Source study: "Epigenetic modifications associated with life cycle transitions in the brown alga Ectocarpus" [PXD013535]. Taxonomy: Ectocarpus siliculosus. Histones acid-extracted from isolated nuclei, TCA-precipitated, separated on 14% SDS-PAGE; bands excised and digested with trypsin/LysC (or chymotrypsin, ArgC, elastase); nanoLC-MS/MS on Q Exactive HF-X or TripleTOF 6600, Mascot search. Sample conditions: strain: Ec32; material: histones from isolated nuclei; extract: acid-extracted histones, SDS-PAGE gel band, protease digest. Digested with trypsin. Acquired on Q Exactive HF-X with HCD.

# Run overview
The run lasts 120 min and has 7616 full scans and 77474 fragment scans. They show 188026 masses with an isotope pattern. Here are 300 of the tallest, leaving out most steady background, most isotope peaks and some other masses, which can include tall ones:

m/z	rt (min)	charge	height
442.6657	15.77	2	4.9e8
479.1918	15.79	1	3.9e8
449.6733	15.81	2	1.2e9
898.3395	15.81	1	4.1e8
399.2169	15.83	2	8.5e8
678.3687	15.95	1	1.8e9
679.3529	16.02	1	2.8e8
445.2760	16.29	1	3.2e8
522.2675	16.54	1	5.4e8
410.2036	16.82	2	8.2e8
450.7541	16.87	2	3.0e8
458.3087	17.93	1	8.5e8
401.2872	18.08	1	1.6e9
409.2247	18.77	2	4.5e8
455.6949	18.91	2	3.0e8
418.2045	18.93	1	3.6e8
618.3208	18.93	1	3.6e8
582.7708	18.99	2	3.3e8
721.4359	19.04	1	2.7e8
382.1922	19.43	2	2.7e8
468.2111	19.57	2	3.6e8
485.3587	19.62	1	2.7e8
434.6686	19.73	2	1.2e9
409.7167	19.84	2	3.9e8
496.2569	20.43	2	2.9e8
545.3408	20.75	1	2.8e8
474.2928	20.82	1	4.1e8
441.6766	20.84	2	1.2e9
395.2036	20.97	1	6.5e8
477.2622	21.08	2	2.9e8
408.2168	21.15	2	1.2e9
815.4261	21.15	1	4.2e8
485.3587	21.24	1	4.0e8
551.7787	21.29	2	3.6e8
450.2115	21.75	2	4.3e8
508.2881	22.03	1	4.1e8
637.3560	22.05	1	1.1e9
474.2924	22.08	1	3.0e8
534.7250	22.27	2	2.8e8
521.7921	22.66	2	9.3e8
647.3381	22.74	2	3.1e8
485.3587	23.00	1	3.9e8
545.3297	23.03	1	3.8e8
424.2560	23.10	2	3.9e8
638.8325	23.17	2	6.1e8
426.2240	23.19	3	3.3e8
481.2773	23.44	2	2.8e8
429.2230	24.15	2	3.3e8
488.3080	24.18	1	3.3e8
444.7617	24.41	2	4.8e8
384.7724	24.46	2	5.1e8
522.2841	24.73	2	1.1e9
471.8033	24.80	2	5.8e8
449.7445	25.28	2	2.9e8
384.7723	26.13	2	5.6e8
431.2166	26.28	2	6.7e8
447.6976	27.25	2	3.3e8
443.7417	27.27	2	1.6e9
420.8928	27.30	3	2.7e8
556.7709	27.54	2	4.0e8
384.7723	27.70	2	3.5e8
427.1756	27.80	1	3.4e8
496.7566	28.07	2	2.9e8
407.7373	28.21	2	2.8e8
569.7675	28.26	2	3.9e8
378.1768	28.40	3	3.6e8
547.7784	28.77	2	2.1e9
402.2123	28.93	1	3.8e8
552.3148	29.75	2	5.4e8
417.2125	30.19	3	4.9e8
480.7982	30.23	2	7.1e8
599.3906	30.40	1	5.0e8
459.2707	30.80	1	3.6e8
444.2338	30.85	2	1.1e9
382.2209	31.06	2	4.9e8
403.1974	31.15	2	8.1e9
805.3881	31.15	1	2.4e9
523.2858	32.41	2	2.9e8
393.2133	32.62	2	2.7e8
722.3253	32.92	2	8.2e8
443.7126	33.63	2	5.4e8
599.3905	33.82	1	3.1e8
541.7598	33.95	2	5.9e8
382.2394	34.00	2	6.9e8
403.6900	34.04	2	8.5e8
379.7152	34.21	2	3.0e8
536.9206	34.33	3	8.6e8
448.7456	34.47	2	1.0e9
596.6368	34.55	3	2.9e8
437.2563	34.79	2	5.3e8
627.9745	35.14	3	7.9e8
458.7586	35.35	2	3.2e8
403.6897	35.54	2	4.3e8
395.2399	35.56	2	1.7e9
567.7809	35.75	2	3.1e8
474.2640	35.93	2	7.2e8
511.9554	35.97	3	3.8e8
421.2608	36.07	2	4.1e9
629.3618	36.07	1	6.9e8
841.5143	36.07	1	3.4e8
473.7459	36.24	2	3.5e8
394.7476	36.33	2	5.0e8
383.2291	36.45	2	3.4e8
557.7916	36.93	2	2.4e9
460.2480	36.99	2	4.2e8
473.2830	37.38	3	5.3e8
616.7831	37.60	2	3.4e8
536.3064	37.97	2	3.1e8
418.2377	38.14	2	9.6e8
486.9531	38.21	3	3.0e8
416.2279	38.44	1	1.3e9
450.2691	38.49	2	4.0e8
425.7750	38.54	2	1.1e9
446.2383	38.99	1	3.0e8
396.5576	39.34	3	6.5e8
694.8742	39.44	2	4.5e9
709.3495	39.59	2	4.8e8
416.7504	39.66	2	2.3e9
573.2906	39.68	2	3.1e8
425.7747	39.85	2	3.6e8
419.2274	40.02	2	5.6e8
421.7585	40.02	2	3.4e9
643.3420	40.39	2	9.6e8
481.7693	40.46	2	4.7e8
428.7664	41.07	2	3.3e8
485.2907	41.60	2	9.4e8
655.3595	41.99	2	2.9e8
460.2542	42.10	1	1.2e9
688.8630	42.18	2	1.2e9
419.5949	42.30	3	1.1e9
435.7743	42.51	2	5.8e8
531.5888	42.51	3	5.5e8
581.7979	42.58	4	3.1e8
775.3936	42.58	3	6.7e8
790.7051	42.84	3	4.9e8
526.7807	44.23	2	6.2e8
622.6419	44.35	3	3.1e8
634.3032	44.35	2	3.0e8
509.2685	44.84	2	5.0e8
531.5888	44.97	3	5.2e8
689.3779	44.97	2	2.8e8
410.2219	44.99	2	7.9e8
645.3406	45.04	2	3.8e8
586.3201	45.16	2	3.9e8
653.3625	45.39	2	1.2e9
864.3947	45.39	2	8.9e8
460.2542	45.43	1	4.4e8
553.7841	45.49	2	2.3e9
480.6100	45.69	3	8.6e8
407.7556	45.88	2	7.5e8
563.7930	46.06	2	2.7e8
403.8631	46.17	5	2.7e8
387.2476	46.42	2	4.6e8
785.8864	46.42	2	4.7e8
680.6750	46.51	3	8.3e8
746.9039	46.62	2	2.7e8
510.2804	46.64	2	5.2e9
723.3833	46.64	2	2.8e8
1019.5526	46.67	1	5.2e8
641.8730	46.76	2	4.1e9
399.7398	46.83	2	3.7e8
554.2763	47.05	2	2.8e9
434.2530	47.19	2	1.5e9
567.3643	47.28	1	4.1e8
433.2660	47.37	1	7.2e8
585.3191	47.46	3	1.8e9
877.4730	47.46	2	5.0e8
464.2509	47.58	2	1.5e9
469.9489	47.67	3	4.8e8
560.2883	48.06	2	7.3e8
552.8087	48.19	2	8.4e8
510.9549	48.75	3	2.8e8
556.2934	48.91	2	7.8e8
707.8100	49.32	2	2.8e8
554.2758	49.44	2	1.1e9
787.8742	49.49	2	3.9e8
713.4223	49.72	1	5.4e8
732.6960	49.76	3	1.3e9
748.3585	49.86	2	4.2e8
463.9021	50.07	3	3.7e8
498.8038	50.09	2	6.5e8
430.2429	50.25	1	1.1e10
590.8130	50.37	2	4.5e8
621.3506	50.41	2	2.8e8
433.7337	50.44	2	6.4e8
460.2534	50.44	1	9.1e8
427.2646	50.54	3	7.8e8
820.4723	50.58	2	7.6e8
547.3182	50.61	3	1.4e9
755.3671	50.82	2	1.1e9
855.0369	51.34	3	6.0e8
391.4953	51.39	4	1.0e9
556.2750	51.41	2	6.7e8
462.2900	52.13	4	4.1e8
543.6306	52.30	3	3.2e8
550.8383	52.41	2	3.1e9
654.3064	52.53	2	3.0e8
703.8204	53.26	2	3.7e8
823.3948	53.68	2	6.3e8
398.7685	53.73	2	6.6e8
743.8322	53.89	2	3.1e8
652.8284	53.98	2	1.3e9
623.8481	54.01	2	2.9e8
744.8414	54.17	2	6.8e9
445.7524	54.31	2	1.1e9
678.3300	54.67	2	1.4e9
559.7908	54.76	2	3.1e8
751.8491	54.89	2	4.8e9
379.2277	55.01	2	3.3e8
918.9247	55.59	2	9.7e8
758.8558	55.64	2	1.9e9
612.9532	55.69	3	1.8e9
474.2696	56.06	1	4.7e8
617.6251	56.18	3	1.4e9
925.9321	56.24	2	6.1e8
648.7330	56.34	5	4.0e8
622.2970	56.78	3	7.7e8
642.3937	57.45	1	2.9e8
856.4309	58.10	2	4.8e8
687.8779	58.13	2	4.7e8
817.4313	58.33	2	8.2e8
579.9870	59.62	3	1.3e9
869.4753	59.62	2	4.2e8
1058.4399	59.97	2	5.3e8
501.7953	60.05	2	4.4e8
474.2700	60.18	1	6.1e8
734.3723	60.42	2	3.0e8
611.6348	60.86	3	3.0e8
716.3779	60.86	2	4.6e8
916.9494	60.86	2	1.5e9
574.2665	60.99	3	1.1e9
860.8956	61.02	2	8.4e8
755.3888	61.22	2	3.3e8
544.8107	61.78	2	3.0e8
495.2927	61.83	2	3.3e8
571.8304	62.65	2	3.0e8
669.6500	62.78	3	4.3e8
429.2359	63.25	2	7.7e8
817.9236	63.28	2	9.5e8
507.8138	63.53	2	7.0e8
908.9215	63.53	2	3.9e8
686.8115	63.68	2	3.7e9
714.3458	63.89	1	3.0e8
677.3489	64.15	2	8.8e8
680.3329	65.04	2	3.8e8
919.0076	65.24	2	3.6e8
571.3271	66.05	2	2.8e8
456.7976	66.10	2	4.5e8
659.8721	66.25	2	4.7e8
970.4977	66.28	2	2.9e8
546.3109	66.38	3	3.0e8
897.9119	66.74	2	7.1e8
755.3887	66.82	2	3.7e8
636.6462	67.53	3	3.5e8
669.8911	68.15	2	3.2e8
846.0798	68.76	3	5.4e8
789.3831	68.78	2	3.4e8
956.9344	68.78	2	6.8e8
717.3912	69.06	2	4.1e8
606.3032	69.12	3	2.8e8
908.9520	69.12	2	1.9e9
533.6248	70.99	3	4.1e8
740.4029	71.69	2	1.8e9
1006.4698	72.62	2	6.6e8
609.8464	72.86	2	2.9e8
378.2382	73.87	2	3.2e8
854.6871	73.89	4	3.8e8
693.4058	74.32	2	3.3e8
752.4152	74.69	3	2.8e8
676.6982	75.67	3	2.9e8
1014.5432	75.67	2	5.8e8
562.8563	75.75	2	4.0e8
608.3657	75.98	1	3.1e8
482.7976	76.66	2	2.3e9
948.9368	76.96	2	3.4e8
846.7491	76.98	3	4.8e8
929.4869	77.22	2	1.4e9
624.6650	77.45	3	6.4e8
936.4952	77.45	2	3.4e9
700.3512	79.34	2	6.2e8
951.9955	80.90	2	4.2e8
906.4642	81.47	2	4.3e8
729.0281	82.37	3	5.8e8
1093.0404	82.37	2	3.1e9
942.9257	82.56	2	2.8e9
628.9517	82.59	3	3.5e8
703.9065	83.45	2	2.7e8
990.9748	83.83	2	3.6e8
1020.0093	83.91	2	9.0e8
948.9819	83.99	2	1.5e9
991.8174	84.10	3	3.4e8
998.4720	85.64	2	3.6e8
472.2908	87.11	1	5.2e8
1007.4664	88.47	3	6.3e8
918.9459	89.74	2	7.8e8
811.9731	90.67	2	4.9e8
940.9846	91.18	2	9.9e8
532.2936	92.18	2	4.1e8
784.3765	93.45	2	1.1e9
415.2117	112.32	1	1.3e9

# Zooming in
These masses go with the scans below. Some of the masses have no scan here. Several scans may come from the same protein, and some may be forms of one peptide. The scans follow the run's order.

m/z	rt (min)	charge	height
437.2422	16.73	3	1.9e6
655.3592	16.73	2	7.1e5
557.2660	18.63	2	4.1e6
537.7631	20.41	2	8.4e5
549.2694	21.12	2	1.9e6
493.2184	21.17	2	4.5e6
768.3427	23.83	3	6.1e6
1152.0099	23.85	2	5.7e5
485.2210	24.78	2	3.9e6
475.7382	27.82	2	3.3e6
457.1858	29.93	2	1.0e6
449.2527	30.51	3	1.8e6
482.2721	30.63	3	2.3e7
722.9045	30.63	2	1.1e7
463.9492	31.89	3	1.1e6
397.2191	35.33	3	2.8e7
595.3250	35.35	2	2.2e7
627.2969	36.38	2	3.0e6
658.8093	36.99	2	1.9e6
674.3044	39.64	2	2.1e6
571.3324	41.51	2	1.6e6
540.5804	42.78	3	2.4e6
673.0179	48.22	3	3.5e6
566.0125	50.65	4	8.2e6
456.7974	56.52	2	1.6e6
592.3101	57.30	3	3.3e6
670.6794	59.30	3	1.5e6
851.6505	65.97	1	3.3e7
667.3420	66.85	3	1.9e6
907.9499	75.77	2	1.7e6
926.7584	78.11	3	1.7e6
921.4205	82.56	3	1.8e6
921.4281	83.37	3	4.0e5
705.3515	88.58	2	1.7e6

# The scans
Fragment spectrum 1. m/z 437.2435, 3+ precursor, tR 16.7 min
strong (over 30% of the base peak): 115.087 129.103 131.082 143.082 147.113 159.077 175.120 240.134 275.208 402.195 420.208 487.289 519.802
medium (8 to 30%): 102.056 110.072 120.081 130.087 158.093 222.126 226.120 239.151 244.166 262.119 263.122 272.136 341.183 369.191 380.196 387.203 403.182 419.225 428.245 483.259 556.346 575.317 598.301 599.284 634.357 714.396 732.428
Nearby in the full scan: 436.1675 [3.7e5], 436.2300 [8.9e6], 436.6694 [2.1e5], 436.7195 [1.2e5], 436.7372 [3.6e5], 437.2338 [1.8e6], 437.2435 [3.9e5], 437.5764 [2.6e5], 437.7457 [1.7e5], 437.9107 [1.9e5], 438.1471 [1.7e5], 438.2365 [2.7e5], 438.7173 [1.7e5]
Peak assignments: E immonium at 102.056 | a2 at 115.087 | y1-H2O at 129.103 | y1-NH3 at 130.087 | b2 at 143.082 | y1 at 147.113 | y2 at 244.166 | int EPQK at 483.259 | y9 2+ at 519.802 | y5 at 556.346 | y10-H2O 2+ at 575.317
Interpretation: AAEPQKEPSKPK
Estimated confidence: 90%
Also possible: -

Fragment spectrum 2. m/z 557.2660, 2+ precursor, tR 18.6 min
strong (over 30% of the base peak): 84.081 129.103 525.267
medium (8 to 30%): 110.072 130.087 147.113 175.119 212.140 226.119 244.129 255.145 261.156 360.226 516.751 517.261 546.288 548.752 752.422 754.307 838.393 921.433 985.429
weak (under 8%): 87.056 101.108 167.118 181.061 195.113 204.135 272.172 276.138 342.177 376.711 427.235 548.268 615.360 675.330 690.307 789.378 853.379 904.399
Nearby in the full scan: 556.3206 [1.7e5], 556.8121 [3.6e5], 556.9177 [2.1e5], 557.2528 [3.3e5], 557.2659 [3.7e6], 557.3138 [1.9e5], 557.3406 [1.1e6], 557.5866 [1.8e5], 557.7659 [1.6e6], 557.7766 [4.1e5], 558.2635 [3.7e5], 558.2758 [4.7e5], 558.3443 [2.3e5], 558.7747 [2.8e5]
Peak assignments: K-NH3 immonium at 84.081 | N immonium at 87.056 | a1 at 101.108 | y1-H2O at 129.103 | y1-NH3 at 130.087 | y1 at 147.113 | b2-CH4SO at 212.140 | y2-NH3 at 244.129 | y2 at 261.156 | b2 at 276.138 | y3 at 360.226 | p-CH4SO 2+ at 525.267 | y5 at 546.288 | p-NH3 2+ at 548.752 | y6 at 675.330 | b6-CH4SO at 690.307 | b6 at 754.307 | b7-CH4SO at 789.378 | y7 at 838.393 | b7 at 853.379 | y8-CH4SO at 921.433 | y8 at 985.429
Interpretation: KM[+15.9949]YEGEVNK
Estimated confidence: 99%
Also possible: -

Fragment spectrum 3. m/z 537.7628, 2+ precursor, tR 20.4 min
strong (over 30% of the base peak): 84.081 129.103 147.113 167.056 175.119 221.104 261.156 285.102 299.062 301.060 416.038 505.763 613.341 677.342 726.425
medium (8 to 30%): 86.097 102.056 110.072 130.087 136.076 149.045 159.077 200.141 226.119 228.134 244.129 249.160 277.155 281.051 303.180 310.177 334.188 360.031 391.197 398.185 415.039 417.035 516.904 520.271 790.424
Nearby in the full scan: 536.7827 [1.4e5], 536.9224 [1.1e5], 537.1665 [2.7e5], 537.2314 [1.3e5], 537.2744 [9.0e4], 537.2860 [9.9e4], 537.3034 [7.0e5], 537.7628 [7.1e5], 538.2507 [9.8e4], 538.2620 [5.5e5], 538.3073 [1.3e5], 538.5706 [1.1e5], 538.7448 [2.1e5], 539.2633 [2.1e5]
Peak assignments: L/I immonium at 86.097 | H immonium at 110.072 | y1 at 175.119 | b2-CH4SO at 221.104 | b2 at 285.102 | b3-CH4SO at 334.188 | b3 at 398.185 | p-CH4SO 2+ at 505.763 | y6-CH4SO at 613.341 | y6 at 677.342 | y7-CH4SO at 726.425 | y7 at 790.424
Interpretation: M[+15.9949]HIAQGVM[+15.9949]R
Estimated confidence: 45%
Also possible: -

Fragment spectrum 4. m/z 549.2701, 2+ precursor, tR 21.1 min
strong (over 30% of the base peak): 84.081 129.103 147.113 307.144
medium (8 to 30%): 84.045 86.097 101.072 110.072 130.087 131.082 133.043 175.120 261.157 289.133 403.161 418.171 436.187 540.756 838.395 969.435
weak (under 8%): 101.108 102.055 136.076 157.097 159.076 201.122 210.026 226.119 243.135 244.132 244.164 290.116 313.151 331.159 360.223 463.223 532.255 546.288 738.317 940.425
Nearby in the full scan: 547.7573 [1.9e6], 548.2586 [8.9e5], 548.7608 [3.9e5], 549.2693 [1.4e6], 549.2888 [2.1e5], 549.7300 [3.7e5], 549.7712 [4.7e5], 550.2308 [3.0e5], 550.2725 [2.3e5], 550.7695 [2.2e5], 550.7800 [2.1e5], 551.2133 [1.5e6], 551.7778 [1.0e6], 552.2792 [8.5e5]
Relative to scan 2, this peptide measures about 15.99 Da lighter. Shared peaks include scan 2's y1, y2, y3, y5 and y7. Shifted by that mass: scan 2's b6 to 738.317, y8 to 969.435.
Peak assignments: E-H2O immonium at 84.045 | K-NH3 immonium at 84.081 | a1 at 101.108 | E immonium at 102.055 | y1-H2O at 129.103 | y1-NH3 at 130.087 | Y immonium at 136.076 | y1 at 147.113 | y2-NH3 at 244.132 | y2 at 261.157 | y3 at 360.223 | p-NH3 2+ at 540.756 | y5 at 546.288 | b6 at 738.317 | y7 at 838.395 | y8 at 969.435
Interpretation: KMYEGEVNK
Estimated confidence: 99%
Also possible: -

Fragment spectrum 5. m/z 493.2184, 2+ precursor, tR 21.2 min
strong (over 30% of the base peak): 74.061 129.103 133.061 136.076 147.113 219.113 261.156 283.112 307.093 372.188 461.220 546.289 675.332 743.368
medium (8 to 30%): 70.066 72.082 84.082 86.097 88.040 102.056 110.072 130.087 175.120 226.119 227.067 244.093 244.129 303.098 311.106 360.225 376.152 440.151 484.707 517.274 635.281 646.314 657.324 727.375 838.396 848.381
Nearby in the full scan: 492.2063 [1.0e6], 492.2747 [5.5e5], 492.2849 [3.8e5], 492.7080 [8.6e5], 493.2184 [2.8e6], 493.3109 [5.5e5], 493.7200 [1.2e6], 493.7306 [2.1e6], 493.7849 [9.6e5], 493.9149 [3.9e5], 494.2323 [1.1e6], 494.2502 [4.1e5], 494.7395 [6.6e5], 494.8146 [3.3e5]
Relative to scan 2, the neutral mass is about 128.10 Da lighter. Shared peaks include that scan's y1, y2, y3, y5, y6 and y7.
Peak assignments: V immonium at 72.082 | K-NH3 immonium at 84.082 | E immonium at 102.056 | y1-H2O at 129.103 | y1-NH3 at 130.087 | Y immonium at 136.076 | y1 at 147.113 | y2-NH3 at 244.129 | y2 at 261.156 | a2 at 283.112 | b2 at 311.106 | y3 at 360.225 | b3-CH4SO at 376.152 | b3 at 440.151 | p-CH4SO 2+ at 461.220 | p-NH3 2+ at 484.707 | y5 at 546.289 | y6-H2O at 657.324 | y6 at 675.332 | y7 at 838.396
Interpretation: M[+15.9949]YEGEVNK
Estimated confidence: 99%
Also possible: -

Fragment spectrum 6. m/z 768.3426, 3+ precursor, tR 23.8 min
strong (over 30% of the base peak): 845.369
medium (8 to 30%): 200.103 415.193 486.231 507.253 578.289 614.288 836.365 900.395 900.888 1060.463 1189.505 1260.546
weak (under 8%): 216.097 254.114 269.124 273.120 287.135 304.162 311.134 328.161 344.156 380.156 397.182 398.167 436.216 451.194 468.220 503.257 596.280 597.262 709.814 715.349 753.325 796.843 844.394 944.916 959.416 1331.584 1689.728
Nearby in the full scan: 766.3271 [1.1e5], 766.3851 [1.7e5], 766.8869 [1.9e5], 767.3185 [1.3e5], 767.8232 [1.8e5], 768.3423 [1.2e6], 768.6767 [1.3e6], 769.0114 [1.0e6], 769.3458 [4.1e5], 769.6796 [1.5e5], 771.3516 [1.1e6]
Peak assignments: b3 at 200.103 | int SQ at 216.097 | b4-H2O at 269.124 | int GSQ at 273.120 | b4 at 287.135 | int QAQ at 328.161 | int AGSQ at 344.156 | b5-H2O at 397.182 | b5-NH3 at 398.167 | b5 at 415.193 | y4 at 436.216 | b6-H2O at 468.220 | b6 at 486.231 | y5 at 507.253 | y6 at 578.289 | b7-H2O at 596.280 | b7-NH3 at 597.262 | b7 at 614.288 | y14 2+ at 709.814 | y7 at 715.349 | y15 2+ at 753.325 | y16 2+ at 796.843 | y17-H2O 2+ at 836.365 | y8 at 844.394 | y17 2+ at 845.369 | y18-H2O 2+ at 900.395 | y18-NH3 2+ at 900.888 | y19 2+ at 944.916 | y9 at 959.416 | y10 at 1060.463 | y11 at 1189.505 | y12 at 1260.546 | y13 at 1331.584 | y17 at 1689.728
Interpretation: AAGSQAQPSSSAAETDEHAASSSR
Estimated confidence: 99%
Also possible: -

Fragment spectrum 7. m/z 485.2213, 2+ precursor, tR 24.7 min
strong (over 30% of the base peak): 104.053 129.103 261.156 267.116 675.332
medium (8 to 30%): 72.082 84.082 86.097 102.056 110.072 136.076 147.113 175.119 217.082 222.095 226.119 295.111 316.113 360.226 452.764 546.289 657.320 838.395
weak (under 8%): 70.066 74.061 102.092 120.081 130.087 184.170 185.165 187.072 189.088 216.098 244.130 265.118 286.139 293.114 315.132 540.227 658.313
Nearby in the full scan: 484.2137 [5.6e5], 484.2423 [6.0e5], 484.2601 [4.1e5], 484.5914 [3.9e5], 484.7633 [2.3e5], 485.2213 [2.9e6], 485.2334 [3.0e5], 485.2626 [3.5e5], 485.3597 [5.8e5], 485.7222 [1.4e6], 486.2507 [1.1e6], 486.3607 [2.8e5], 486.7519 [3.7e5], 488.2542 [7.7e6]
Against scan 5, this peptide measures about 15.99 Da lighter. Shared peaks include scan 5's y1, y2, y3, y5, y6 and y7. Shifted by that mass: scan 5's b2 to 295.111.
Peak assignments: V immonium at 72.082 | K-NH3 immonium at 84.082 | E immonium at 102.056 | M immonium at 104.053 | y1-H2O at 129.103 | y1-NH3 at 130.087 | Y immonium at 136.076 | y1 at 147.113 | int EG at 187.072 | y2-NH3 at 244.130 | y2 at 261.156 | int YE-CO at 265.118 | a2 at 267.116 | int GEV at 286.139 | int YE at 293.114 | b2 at 295.111 | int EGE at 316.113 | y3 at 360.226 | y5 at 546.289 | y6-H2O at 657.320 | y6 at 675.332 | y7 at 838.395
Interpretation: MYEGEVNK
Estimated confidence: 99%
Also possible: -

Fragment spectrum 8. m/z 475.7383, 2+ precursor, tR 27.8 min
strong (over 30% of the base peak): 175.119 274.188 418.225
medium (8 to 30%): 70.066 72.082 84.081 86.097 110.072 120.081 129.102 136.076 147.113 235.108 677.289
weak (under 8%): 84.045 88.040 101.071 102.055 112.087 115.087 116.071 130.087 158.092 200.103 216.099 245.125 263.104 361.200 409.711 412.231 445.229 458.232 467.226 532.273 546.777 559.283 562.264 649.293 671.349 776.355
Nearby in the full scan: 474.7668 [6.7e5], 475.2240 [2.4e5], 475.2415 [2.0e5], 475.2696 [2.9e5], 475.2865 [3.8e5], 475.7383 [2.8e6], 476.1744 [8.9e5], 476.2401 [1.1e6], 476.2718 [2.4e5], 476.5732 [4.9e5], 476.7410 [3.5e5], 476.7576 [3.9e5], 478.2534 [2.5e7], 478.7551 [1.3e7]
Peak assignments: V immonium at 72.082 | E-H2O immonium at 84.045 | a1 at 88.040 | E immonium at 102.055 | R-NH3 immonium at 112.087 | F immonium at 120.081 | y1-NH3 at 158.092 | y1 at 175.119 | a2 at 235.108 | b2 at 263.104 | y2 at 274.188 | y6-NH3 2+ at 409.711 | y6 2+ at 418.225 | p-NH3 2+ at 467.226 | y4 at 532.273 | int FREE at 562.264 | a5 at 649.293 | y5-NH3 at 671.349 | b5 at 677.289 | b6 at 776.355
Interpretation: DFREEVR
Estimated confidence: 75%
Also possible: -

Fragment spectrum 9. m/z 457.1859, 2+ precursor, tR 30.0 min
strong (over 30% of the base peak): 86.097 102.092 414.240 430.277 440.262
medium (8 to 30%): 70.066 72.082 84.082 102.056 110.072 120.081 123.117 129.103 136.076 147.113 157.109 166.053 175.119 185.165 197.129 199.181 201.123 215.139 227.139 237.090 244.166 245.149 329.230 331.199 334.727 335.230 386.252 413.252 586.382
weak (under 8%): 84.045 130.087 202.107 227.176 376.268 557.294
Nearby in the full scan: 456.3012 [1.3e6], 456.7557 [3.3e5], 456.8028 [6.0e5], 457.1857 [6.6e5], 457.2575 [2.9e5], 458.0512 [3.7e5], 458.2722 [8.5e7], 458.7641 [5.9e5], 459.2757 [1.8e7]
Peak assignments: no assignments
Interpretation: no reliable match

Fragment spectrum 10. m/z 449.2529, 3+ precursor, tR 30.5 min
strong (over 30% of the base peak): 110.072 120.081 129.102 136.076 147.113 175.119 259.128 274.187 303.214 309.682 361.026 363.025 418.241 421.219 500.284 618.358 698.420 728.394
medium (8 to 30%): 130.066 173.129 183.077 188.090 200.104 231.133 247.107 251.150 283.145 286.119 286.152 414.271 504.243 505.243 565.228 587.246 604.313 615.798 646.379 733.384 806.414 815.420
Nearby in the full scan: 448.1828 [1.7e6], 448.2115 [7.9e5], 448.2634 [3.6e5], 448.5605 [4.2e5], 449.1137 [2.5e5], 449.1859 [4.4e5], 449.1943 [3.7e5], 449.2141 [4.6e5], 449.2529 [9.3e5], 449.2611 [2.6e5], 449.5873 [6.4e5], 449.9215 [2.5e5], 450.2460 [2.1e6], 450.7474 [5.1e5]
Peak assignments: y1 at 175.119 | y2 at 303.214 | y5 2+ at 309.682 | y3 at 418.241 | b4 at 500.284 | y5 at 618.358 | b6 at 728.394 | y6 at 733.384 | b7 at 815.420
Interpretation: LRETLDSLDKR
Estimated confidence: 99%
Also possible: -

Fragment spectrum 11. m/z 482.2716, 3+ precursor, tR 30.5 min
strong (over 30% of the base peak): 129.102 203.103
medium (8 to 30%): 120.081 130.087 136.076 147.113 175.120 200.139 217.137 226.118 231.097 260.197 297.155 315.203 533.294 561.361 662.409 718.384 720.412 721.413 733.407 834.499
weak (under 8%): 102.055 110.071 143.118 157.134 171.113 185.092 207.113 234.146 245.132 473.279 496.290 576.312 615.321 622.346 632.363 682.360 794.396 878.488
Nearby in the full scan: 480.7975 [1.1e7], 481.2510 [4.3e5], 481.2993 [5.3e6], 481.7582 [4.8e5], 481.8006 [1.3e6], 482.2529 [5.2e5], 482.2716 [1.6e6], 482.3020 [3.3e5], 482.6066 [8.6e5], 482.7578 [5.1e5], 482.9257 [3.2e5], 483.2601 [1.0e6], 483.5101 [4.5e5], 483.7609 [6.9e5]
Peak assignments: y1-H2O at 129.102 | y1-NH3 at 130.087 | y1 at 147.113 | b2 at 200.139 | y2 at 260.197 | b5 at 496.290 | y5 at 561.361 | y6 at 662.409 | b7 at 682.360 | y8 at 878.488
Interpretation: AKPQAADTTSTILK
Estimated confidence: 99%
Also possible: -

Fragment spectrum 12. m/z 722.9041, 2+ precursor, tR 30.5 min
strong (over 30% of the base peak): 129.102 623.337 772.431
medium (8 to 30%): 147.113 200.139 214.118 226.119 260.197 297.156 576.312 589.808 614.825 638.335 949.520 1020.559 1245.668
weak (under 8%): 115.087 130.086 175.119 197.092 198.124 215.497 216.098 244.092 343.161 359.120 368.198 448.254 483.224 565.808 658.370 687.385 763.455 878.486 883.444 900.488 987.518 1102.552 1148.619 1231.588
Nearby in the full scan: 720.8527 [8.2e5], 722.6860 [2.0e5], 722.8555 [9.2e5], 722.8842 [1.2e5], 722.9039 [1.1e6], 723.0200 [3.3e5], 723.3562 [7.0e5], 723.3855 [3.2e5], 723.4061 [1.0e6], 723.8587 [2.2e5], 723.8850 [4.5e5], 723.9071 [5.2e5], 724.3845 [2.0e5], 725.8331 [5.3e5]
The same neutral mass as scan 11, at another charge and at about the same time. Recurring here: that scan's b2, y1, y2 and y8.
Peak assignments: y1-H2O at 129.102 | y1-NH3 at 130.086 | y1 at 147.113 | int PQ-CO at 198.124 | b2 at 200.139 | int PQ at 226.119 | y2 at 260.197 | int PQA at 297.156 | y11-H2O 2+ at 565.808 | y12-NH3 2+ at 614.825 | y12 2+ at 623.337 | y13 2+ at 687.385 | y7 at 763.455 | y8 at 878.486 | y9 at 949.520 | y10 at 1020.559 | y11 at 1148.619 | y12 at 1245.668
Interpretation: AKPQAADTTSTILK
Estimated confidence: 99%
Also possible: -

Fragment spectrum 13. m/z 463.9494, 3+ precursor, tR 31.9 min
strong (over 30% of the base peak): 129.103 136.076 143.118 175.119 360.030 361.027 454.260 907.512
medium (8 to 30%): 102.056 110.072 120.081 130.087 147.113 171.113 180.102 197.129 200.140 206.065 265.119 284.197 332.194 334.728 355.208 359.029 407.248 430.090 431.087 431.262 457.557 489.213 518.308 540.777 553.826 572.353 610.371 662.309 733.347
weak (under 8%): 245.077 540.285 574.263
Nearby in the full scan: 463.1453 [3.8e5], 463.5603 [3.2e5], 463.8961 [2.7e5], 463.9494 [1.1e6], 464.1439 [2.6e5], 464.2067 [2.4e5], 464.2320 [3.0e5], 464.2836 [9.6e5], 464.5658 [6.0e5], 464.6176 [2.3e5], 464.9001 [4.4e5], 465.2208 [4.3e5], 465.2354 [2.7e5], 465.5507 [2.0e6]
Peak assignments: H immonium at 110.072 | a2 at 143.118 | b2 at 171.113 | y1 at 175.119 | b3 at 284.197 | y6 2+ at 355.208 | y11 3+ at 407.248 | y8 2+ at 454.260 | y9 2+ at 518.308 | y10 2+ at 553.826 | y5 at 572.353 | y11 2+ at 610.371 | y8 at 907.512
Interpretation: GLLAKPTHGNIIR
Estimated confidence: 99%
Also possible: -

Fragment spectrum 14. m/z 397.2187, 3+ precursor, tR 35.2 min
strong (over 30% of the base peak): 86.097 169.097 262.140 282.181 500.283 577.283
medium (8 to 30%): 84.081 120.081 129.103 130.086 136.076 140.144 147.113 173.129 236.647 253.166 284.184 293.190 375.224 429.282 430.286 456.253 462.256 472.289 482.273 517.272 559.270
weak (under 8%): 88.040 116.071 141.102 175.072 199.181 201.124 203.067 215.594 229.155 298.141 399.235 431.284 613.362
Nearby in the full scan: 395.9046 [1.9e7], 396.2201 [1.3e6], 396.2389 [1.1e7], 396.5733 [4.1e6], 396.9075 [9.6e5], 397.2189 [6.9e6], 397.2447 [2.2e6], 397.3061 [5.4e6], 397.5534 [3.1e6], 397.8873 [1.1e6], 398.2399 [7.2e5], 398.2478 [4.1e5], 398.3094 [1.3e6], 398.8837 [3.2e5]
Relative to scan 10, this peptide measures about 156.10 Da lighter. Shared peaks include scan 10's b4. Shifted by that mass: that scan's y2 to 147.113 (y1 here), y3 to 262.140 (y2 here), y5 to 462.256 (y4 here), y6 to 577.283 (y5 here).
Peak assignments: K-NH3 immonium at 84.081 | L/I immonium at 86.097 | D immonium at 88.040 | y1-H2O at 129.103 | y1-NH3 at 130.086 | y1 at 147.113 | int SL-CO at 173.129 | int DS-CO at 175.072 | int SL at 201.124 | int DS at 203.067 | b2-NH3 at 253.166 | y2 at 262.140 | y3 at 375.224 | b3 at 399.235 | y4 at 462.256 | a4 at 472.289 | b4-H2O at 482.273 | b4 at 500.283 | y5-H2O at 559.270 | y5 at 577.283 | b5 at 613.362
Interpretation: LRETLDSLDK
Estimated confidence: 99%
Also possible: -

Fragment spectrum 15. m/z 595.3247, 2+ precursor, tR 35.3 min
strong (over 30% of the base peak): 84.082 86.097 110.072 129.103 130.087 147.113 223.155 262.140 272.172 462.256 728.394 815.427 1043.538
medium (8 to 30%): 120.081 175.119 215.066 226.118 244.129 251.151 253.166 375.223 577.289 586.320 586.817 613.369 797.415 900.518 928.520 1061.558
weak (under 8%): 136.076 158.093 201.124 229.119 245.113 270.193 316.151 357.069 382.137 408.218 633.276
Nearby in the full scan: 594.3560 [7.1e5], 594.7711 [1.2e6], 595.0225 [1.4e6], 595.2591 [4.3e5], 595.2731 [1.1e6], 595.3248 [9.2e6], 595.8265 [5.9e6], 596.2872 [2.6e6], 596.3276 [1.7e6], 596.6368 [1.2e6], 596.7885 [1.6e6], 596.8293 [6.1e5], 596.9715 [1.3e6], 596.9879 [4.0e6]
Same neutral mass as scan 14, at another charge and at about the same time. The peaks in common include scan 14's b5, y1, y2, y3, y4 and y5.
Peak assignments: K-NH3 immonium at 84.082 | L/I immonium at 86.097 | y1-H2O at 129.103 | y1-NH3 at 130.087 | y1 at 147.113 | int SL at 201.124 | int LD at 229.119 | y2-H2O at 244.129 | y2-NH3 at 245.113 | b2-NH3 at 253.166 | y2 at 262.140 | b2 at 270.193 | int LDS at 316.151 | y3 at 375.223 | b7 2+ at 408.218 | y4 at 462.256 | y5 at 577.289 | p-H2O 2+ at 586.320 | p-NH3 2+ at 586.817 | b5 at 613.369 | b6 at 728.394 | b7-H2O at 797.415 | b7 at 815.427 | a8 at 900.518 | b8 at 928.520 | b9 at 1043.538
Interpretation: LRETLDSLDK
Estimated confidence: 99%
Also possible: -

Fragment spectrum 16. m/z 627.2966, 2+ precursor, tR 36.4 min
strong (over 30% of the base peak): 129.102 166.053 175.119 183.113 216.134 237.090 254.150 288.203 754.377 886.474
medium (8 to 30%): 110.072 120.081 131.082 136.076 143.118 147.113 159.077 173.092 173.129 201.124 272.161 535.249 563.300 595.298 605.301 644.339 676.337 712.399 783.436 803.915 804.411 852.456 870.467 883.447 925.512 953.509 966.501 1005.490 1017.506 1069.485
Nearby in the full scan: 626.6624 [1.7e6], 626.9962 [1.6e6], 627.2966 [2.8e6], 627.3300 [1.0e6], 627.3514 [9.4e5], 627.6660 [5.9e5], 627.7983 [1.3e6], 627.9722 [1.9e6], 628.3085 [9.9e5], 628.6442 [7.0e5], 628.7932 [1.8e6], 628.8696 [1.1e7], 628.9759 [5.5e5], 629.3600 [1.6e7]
Peak assignments: y1 at 166.053 | y2-CH4SO at 173.092 | y2 at 237.090 | p-CH4SO 2+ at 595.298 | b6 at 712.399 | b7 at 783.436 | b8-H2O at 852.456 | b8 at 870.467 | b9-CH4SO at 953.509 | b9 at 1017.506
Interpretation: ALRELEASM[+15.9949]AM[+15.9949]
Estimated confidence: 99%
Also possible: -

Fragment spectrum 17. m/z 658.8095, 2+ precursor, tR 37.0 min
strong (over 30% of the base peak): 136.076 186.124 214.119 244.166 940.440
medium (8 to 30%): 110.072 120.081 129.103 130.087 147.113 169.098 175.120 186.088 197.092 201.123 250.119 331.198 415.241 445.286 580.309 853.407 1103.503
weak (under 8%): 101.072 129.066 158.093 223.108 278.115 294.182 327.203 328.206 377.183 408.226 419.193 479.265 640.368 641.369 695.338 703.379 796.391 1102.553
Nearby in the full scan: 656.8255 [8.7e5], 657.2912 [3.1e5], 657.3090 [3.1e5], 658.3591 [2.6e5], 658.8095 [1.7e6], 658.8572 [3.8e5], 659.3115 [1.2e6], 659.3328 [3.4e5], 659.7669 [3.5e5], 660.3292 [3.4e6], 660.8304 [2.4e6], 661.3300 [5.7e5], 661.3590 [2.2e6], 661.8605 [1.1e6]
Peak assignments: no assignments
Interpretation: no reliable match

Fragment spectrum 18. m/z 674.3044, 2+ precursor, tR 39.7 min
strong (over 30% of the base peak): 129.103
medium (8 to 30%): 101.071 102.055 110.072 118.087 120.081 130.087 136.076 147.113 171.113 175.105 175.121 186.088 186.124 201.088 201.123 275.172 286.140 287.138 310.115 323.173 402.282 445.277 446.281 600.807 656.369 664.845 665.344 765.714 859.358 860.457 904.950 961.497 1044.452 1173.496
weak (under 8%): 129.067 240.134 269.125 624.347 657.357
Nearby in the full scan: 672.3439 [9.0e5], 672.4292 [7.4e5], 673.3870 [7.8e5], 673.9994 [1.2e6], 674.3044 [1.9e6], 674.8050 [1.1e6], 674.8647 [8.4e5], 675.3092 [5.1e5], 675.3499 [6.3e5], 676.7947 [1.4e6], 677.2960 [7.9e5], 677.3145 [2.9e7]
Peak assignments: E immonium at 102.055 | y1 at 118.087 | y2 at 175.105 | b2 at 186.124 | y3-H2O at 286.140 | b10 at 1044.452 | b11 at 1173.496
Interpretation: GKPSC[+71.0371]WEGGAEGV
Estimated confidence: 35%
Also possible: -

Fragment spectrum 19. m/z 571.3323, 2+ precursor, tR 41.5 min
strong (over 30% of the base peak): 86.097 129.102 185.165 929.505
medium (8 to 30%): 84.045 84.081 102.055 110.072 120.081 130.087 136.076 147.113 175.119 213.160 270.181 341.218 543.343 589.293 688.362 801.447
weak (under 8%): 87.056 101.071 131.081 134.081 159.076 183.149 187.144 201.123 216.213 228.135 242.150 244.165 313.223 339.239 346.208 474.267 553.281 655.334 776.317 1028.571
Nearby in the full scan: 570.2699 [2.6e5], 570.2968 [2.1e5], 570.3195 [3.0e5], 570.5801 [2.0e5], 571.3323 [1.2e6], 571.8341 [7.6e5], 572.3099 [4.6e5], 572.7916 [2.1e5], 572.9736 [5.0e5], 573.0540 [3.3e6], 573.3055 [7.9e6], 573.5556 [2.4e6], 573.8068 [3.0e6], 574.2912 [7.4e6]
Peak assignments: Q-NH3 immonium at 84.045 | K-NH3 immonium at 84.081 | L/I immonium at 86.097 | Q immonium at 101.071 | y1-H2O at 129.102 | y1-NH3 at 130.087 | y1 at 147.113 | a2 at 185.165 | b2 at 213.160 | int VGA at 228.135 | int GAL at 242.150 | b3 at 270.181 | a4 at 313.223 | b4 at 341.218 | y3 at 346.208 | y4 at 474.267 | y5 at 589.293 | y6 at 688.362 | y7 at 801.447 | y9 at 929.505 | y10 at 1028.571
Interpretation: IVGALVDQAQK
Estimated confidence: 99%
Also possible: -

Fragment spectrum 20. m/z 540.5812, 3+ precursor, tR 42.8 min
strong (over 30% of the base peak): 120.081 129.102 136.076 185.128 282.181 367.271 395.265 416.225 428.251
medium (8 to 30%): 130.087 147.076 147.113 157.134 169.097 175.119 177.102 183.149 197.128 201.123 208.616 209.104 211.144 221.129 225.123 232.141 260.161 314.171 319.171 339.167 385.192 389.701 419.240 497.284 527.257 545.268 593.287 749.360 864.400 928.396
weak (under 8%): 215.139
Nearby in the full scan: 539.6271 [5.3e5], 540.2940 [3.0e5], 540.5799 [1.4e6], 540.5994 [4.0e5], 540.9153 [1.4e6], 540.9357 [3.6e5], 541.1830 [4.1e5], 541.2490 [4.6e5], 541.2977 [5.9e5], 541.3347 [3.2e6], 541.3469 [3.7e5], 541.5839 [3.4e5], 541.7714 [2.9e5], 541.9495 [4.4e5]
Peak assignments: F immonium at 120.081 | Y immonium at 136.076 | y1 at 175.119 | y4 2+ at 208.616 | b2 at 209.104 | y2 at 232.141 | y3 at 319.171 | int PIC[+71.0371] at 385.192 | y4 at 416.225 | b4 at 419.240 | y5-H2O at 527.257 | y5 at 545.268 | b5 at 593.287 | y7 at 749.360 | b8 at 928.396
Interpretation: AHPIC[+71.0371]YDGFEPSGR
Estimated confidence: 90%
Also possible: -

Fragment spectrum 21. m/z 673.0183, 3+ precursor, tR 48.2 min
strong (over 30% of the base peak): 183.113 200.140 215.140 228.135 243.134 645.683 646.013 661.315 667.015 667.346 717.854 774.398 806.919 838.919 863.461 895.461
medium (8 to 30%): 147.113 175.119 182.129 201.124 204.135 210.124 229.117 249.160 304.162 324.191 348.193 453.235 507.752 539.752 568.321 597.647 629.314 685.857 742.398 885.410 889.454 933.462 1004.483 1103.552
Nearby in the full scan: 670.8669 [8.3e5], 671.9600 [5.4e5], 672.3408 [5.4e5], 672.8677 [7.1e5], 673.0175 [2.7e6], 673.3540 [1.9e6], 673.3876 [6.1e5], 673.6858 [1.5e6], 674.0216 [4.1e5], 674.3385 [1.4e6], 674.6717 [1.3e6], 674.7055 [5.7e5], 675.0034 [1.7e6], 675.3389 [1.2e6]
Peak assignments: y1 at 175.119 | a2 at 200.140 | b2-H2O at 210.124 | int IE-CO at 215.140 | b2 at 228.135 | int IE at 243.134 | y2 at 304.162 | b3-NH3 at 324.191 | b4-NH3 at 453.235 | y8-CH4SO 2+ at 507.752 | y8 2+ at 539.752 | y10-CH4SO 2+ at 629.314 | y10 2+ at 661.315 | p-H2O 3+ at 667.015 | p-NH3 3+ at 667.346 | y11-CH4SO 2+ at 685.857 | y11 2+ at 717.854 | y12-CH4SO 2+ at 742.398 | y12 2+ at 774.398 | y13-CH4SO 2+ at 806.919 | y13 2+ at 838.919 | y14-CH4SO 2+ at 863.461 | y14 2+ at 895.461
Interpretation: QVIELLKDNDM[+15.9949]IREER
Estimated confidence: 99%
Also possible: -

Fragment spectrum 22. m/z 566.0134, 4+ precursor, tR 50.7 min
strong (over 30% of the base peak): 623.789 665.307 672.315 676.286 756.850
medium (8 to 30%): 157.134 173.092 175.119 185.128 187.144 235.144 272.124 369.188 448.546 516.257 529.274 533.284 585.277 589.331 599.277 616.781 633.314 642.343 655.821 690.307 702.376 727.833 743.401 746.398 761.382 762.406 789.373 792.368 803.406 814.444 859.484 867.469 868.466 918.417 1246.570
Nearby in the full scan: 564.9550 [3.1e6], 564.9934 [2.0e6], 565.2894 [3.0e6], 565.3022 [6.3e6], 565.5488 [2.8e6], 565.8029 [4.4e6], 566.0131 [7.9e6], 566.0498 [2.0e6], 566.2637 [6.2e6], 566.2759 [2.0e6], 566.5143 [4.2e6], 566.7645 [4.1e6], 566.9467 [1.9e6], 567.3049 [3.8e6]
Peak assignments: no assignments
Interpretation: unassigned

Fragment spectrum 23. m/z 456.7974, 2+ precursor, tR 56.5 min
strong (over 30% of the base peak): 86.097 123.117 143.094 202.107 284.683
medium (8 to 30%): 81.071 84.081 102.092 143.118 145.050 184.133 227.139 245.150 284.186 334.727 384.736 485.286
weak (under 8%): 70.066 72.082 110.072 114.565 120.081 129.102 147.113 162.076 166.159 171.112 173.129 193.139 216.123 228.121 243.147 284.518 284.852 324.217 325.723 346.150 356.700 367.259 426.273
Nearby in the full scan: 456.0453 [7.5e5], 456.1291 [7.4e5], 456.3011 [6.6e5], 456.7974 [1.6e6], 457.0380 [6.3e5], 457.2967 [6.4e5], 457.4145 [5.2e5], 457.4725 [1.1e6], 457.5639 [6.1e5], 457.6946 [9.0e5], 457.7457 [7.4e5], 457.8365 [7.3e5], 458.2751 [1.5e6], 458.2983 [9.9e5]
Peak assignments: no assignments
Interpretation: no confident match

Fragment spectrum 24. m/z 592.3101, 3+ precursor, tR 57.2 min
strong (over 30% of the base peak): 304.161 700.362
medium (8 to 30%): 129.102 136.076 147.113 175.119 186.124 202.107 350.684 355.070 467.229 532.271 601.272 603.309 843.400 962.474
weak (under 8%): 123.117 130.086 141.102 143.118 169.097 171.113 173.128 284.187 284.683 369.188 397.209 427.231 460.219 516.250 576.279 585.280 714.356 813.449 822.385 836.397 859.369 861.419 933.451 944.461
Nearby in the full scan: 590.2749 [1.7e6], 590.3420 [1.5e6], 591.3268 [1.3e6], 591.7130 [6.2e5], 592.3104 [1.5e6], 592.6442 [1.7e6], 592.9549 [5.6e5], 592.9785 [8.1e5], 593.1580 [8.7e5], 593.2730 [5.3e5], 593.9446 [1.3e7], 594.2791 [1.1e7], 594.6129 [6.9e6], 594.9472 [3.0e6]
Peak assignments: b3-H2O 2+ at 141.102 | a2 at 143.118 | int PA at 169.097 | b2 at 171.113 | y1 at 175.119 | int GK at 186.124 | y2 at 304.161 | y6 2+ at 350.684 | int PALD at 397.209 | y4 at 532.271 | y5 at 603.309 | y6 at 700.362 | y7 at 813.449 | b9-H2O at 944.461 | b9 at 962.474
Interpretation: IGKPTFGC[+57.0215]TLPALDER
Estimated confidence: 99%
Also possible: -

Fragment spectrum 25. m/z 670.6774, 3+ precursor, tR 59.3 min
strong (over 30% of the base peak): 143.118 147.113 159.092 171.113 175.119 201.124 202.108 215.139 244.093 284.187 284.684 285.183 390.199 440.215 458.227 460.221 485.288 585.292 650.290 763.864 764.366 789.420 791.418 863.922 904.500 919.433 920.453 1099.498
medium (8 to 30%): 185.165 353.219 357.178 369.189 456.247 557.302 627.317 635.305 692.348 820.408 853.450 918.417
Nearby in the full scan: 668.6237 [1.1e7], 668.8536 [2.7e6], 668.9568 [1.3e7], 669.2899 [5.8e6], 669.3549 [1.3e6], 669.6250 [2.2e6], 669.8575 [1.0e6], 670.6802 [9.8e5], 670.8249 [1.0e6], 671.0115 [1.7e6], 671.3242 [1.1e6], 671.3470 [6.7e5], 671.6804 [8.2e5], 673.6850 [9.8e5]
Peak assignments: a2 at 143.118 | y1 at 147.113 | W immonium at 159.092 | b2 at 171.113 | b4-H2O at 353.219 | y3 at 390.199 | int LVNE at 456.247 | y10 2+ at 635.305 | y12 2+ at 763.864 | y12 2+ isotope at 764.366 | y13 2+ at 820.408 | y7 at 853.450 | y14 2+ at 863.922
Interpretation: VALSLWAC[+57.0215]QQHNLVNEK
Estimated confidence: 99%
Also possible: -

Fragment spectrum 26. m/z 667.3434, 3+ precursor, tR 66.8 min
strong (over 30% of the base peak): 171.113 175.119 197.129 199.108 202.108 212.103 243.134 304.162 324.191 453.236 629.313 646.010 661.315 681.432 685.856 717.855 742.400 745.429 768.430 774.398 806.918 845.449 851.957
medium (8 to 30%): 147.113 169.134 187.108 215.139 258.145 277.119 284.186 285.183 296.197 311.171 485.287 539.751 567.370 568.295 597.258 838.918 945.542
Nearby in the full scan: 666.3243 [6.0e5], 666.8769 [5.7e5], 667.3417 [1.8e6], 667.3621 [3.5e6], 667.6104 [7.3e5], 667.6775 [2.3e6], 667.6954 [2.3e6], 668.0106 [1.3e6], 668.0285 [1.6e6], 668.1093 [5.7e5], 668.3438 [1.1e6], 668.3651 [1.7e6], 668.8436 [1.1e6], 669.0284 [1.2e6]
Compared with scan 21, this peptide measures about 17.02 Da lighter. Recurring here: scan 21's y1, y2, y8 2+, y10 2+, y11 2+, y12 2+ and y13 2+.
Peak assignments: y1 at 175.119 | a3 at 296.197 | y2 at 304.162 | b3 at 324.191 | b4 at 453.236 | y8 2+ at 539.751 | y10-CH4SO 2+ at 629.313 | p-CH4SO 3+ at 646.010 | y10 2+ at 661.315 | y11-CH4SO 2+ at 685.856 | y11 2+ at 717.855 | y12-CH4SO 2+ at 742.400 | y12 2+ at 774.398 | y13-CH4SO 2+ at 806.918 | y13 2+ at 838.918
Interpretation: [-17.0265]-QVIELLKDNDM[+15.9949]IREER
Estimated confidence: 99%
Also possible: -

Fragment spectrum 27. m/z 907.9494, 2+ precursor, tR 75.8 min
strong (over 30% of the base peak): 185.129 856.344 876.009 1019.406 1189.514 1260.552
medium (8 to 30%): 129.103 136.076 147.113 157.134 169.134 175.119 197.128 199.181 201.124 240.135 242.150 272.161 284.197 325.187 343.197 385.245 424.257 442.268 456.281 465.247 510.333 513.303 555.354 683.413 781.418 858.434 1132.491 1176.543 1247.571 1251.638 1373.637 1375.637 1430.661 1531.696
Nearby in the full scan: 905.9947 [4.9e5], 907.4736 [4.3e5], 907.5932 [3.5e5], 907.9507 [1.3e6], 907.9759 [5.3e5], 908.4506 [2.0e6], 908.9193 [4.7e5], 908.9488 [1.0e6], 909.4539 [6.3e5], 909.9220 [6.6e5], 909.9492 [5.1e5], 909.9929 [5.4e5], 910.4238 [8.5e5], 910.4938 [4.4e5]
Peak assignments: Y immonium at 136.076 | a2 at 157.134 | y1 at 175.119 | b2 at 185.129 | int VT at 201.124 | int GLA at 242.150 | int TGL at 272.161 | b3 at 284.197 | int TGLA at 343.197 | b4 at 385.245 | b5-H2O at 424.257 | b5 at 442.268 | b6 at 555.354 | b8 at 683.413 | y6 at 856.344 | y7 at 1019.406 | y8 at 1132.491 | y9 at 1189.514 | y10 at 1260.552 | y11 at 1373.637 | y12 at 1430.661 | y13 at 1531.696
Interpretation: ALVTGLAGLYPC[+57.0215]TYC[+57.0215]R
Estimated confidence: 99%
Also possible: -

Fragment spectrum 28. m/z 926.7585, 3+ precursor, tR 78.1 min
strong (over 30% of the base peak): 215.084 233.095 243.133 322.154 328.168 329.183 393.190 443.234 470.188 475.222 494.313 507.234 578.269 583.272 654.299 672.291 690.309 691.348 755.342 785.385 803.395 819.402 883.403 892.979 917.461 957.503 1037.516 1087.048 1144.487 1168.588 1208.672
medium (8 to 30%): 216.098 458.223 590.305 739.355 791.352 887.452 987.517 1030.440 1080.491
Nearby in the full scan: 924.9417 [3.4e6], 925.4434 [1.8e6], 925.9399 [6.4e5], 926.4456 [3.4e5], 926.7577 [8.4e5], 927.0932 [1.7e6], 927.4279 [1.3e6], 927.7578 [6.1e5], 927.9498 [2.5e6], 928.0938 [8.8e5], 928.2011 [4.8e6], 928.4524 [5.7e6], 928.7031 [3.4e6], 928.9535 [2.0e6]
Peak assignments: b2-H2O at 215.084 | int SQ at 216.098 | b2 at 233.095 | int LE at 243.133 | y2 at 322.154 | b3-H2O at 328.168 | int SQI at 329.183 | y3 at 393.190 | y4-CH4SO at 443.234 | int LESQ at 458.223 | b4 at 475.222 | y4 at 507.234 | y5-CH4SO at 590.305 | y5 at 654.299 | b6 at 690.309 | y6-CH4SO at 691.348 | y6 at 755.342 | b7-H2O at 785.385 | b7 at 803.395 | y7 at 883.403 | b9 at 987.517
Interpretation: MTLESQIIALEGSNMNM[+31.9898]QTFNAM[+15.9949]R
Estimated confidence: 40%
Also possible: -

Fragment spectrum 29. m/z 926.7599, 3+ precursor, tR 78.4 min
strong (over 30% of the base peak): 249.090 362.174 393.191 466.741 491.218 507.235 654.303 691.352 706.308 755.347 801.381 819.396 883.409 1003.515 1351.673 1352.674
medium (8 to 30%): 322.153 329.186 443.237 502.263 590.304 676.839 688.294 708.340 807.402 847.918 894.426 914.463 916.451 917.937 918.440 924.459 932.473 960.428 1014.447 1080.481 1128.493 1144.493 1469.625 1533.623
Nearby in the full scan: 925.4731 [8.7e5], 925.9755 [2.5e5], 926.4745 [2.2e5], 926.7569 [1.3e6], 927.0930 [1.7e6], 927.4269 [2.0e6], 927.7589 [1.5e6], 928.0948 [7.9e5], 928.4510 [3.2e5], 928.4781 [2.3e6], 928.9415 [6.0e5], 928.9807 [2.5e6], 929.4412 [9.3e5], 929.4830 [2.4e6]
Peak assignments: b2 at 249.090 | b3 at 362.174 | b4 at 491.218 | b6-H2O at 688.294 | b6 at 706.308 | b7-H2O at 801.381 | b7 at 819.396 | b8-H2O at 914.463 | b8 at 932.473 | b9 at 1003.515 | y9 at 1144.493 | y13 at 1533.623
Interpretation: M[+15.9949]TLESQIIALEGSNMNM[+31.9898]QTFNAMR
Estimated confidence: 30%
Also possible: M[+15.9949]TLESQIIALEGSNMNMQTFNAM[+31.9898]R, 10%

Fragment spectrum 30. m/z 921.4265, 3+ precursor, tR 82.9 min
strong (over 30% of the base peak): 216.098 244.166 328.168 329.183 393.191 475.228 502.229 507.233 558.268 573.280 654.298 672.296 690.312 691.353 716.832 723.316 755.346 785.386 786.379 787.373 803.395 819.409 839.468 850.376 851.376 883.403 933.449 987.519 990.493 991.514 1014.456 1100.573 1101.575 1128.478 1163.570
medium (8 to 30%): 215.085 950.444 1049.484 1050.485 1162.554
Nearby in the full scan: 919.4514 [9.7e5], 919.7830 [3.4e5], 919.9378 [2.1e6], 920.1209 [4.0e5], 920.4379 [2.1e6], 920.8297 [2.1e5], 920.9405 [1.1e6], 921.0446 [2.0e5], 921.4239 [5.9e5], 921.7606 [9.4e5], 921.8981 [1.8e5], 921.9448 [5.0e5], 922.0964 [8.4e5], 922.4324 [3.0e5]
Peak assignments: b2-H2O at 215.085 | int SQ at 216.098 | b3-H2O at 328.168 | int SQI at 329.183 | y3 at 393.191 | b4 at 475.228 | y4 at 507.233 | y5 at 654.298 | b6-H2O at 672.296 | b6 at 690.312 | y6-CH4SO at 691.353 | y6 at 755.346 | b7-H2O at 785.386 | b7-NH3 at 786.379 | b7 at 803.395 | y7-CH4SO at 819.409 | y7 at 883.403 | y8-CH4SO at 950.444 | b9 at 987.519 | y8 at 1014.456 | y9 at 1128.478
Interpretation: MTLESQIIALEGSNM[+15.9949]NMQTFNAM[+15.9949]R
Estimated confidence: 90%
Also possible: -

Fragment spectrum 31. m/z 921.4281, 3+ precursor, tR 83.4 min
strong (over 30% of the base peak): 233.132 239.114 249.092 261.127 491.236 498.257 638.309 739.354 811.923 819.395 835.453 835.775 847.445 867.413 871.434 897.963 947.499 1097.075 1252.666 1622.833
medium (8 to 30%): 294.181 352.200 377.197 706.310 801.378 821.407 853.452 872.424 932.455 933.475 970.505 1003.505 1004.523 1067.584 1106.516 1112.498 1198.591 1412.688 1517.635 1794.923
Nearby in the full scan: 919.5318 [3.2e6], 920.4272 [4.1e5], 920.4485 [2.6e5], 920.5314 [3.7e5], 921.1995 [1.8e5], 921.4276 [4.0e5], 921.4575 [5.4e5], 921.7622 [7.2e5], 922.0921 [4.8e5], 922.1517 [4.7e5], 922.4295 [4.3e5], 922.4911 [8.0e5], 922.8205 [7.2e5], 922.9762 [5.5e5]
Peak assignments: b2 at 249.092 | y3 at 377.197 | y4 at 491.236 | y5 at 638.309 | b6 at 706.310 | y6 at 739.354 | b7-H2O at 801.378 | b7 at 819.395 | y7 at 867.413 | b9 at 1003.505 | y9 at 1112.498 | y13 at 1517.635
Interpretation: M[+15.9949]TLESQIIALEGSNM[+15.9949]NMQTFNAMR
Estimated confidence: 85%
Also possible: -

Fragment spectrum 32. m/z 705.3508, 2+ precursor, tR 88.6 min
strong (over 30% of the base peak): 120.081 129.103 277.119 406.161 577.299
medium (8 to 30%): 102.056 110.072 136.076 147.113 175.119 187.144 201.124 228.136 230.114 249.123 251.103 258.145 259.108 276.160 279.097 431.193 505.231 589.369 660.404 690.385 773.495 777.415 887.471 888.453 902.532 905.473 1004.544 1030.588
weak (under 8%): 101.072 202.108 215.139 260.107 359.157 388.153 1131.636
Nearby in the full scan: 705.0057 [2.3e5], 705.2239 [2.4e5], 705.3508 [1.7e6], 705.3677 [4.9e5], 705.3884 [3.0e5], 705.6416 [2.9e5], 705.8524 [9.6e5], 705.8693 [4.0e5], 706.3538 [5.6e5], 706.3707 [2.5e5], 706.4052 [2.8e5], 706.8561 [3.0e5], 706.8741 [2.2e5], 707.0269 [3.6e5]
Peak assignments: no assignments
Interpretation: none found
A peptide near this m/z would explain some peaks: DYTQELASLITR, 2+, precursor 705.37. Ions: y1 at 175.119 | b2 at 279.097 | y5 at 589.369 | y6 at 660.404 | y8 at 902.532 | y9 at 1030.588 | y10 at 1131.636

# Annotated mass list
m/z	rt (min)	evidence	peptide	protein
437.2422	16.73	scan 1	AAEPQKEPSKPK	ENTH domain-containing protein (D7G7A0)
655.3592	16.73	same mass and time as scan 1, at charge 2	AAEPQKEPSKPK	ENTH domain-containing protein (D7G7A0)
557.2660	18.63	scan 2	KM[+15.9949]YEGEVNK	Uncharacterized protein (D8LAT7)
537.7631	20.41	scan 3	M[+15.9949]HIAQGVM[+15.9949]R (only a guess)	tyrosine--tRNA ligase (D7FQL3), if the peptide is right
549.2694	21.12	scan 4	KMYEGEVNK	Uncharacterized protein (D8LAT7)
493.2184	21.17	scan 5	M[+15.9949]YEGEVNK	Uncharacterized protein (D8LAT7)
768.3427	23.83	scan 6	AAGSQAQPSSSAAETDEHAASSSR	Erv1
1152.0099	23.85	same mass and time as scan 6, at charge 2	AAGSQAQPSSSAAETDEHAASSSR	Erv1
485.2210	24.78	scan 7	MYEGEVNK	Uncharacterized protein (D8LAT7)
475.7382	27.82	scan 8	DFREEVR (uncertain)	Erv1, if the peptide is right
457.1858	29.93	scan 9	unknown	-
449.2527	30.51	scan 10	LRETLDSLDKR	Uncharacterized protein (D8LAT7)
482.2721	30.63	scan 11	AKPQAADTTSTILK	Uncharacterized protein (D8LAT7)
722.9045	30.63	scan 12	AKPQAADTTSTILK	Uncharacterized protein (D8LAT7)
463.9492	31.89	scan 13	GLLAKPTHGNIIR	OAT
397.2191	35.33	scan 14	LRETLDSLDK	Uncharacterized protein (D8LAT7)
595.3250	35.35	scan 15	LRETLDSLDK	Uncharacterized protein (D8LAT7)
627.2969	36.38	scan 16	ALRELEASM[+15.9949]AM[+15.9949]	Uncharacterized protein (D8LAT7)
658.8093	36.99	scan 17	unknown	-
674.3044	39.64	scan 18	GKPSC[+71.0371]WEGGAEGV (only a guess)	Erv1, if the peptide is right
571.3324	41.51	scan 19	IVGALVDQAQK	OAT
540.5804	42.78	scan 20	AHPIC[+71.0371]YDGFEPSGR	tyrosine--tRNA ligase (D7FQL3)
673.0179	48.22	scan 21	QVIELLKDNDM[+15.9949]IREER	ENTH domain-containing protein (D7G7A0)
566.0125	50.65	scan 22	unknown	-
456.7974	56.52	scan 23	unknown	-
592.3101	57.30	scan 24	IGKPTFGC[+57.0215]TLPALDER	Erv1
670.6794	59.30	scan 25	VALSLWAC[+57.0215]QQHNLVNEK	Erv1
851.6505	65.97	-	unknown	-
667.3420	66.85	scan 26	[-17.0265]-QVIELLKDNDM[+15.9949]IREER	ENTH domain-containing protein (D7G7A0)
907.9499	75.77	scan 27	ALVTGLAGLYPC[+57.0215]TYC[+57.0215]R	Erv1
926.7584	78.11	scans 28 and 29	MTLESQIIALEGSNMNM[+31.9898]QTFNAM[+15.9949]R (only a guess)	Uncharacterized protein (D8LAT7), if the peptide is right
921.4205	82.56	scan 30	MTLESQIIALEGSNM[+15.9949]NMQTFNAM[+15.9949]R	Uncharacterized protein (D8LAT7)
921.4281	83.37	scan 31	M[+15.9949]TLESQIIALEGSNM[+15.9949]NMQTFNAMR	Uncharacterized protein (D8LAT7)
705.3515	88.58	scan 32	unknown	-

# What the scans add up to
- Scans 1, 21 and 26: 2 peptides of ENTH domain-containing protein (Esi_0080_0033, D7G7A0). These scans cover residues 16-31 and 102-113 of its 536 residues.
- Scans 2, 4, 5, 7, 10, 11, 12, 14, 15, 16, 30 and 31: 7 peptides of Uncharacterized protein (Esi_0000_0020, D8LAT7). These scans cover residues 9-33, 68-76, 82-105 and 229-239 of its 239 residues. Scans 28 and 29 may belong here too.
- Scans 6, 24, 25 and 27: 4 peptides of Sulfhydryl oxidase (Erv1, D8LI47). These scans cover residues 50-73, 113-128 and 146-178 of its 194 residues. Scans 8 and 18 may belong here too.
- Scans 13 and 19: 2 peptides of Ornithine aminotransferase (OAT, D8LSH5). These scans cover residues 100-110 and 407-419 of its 445 residues.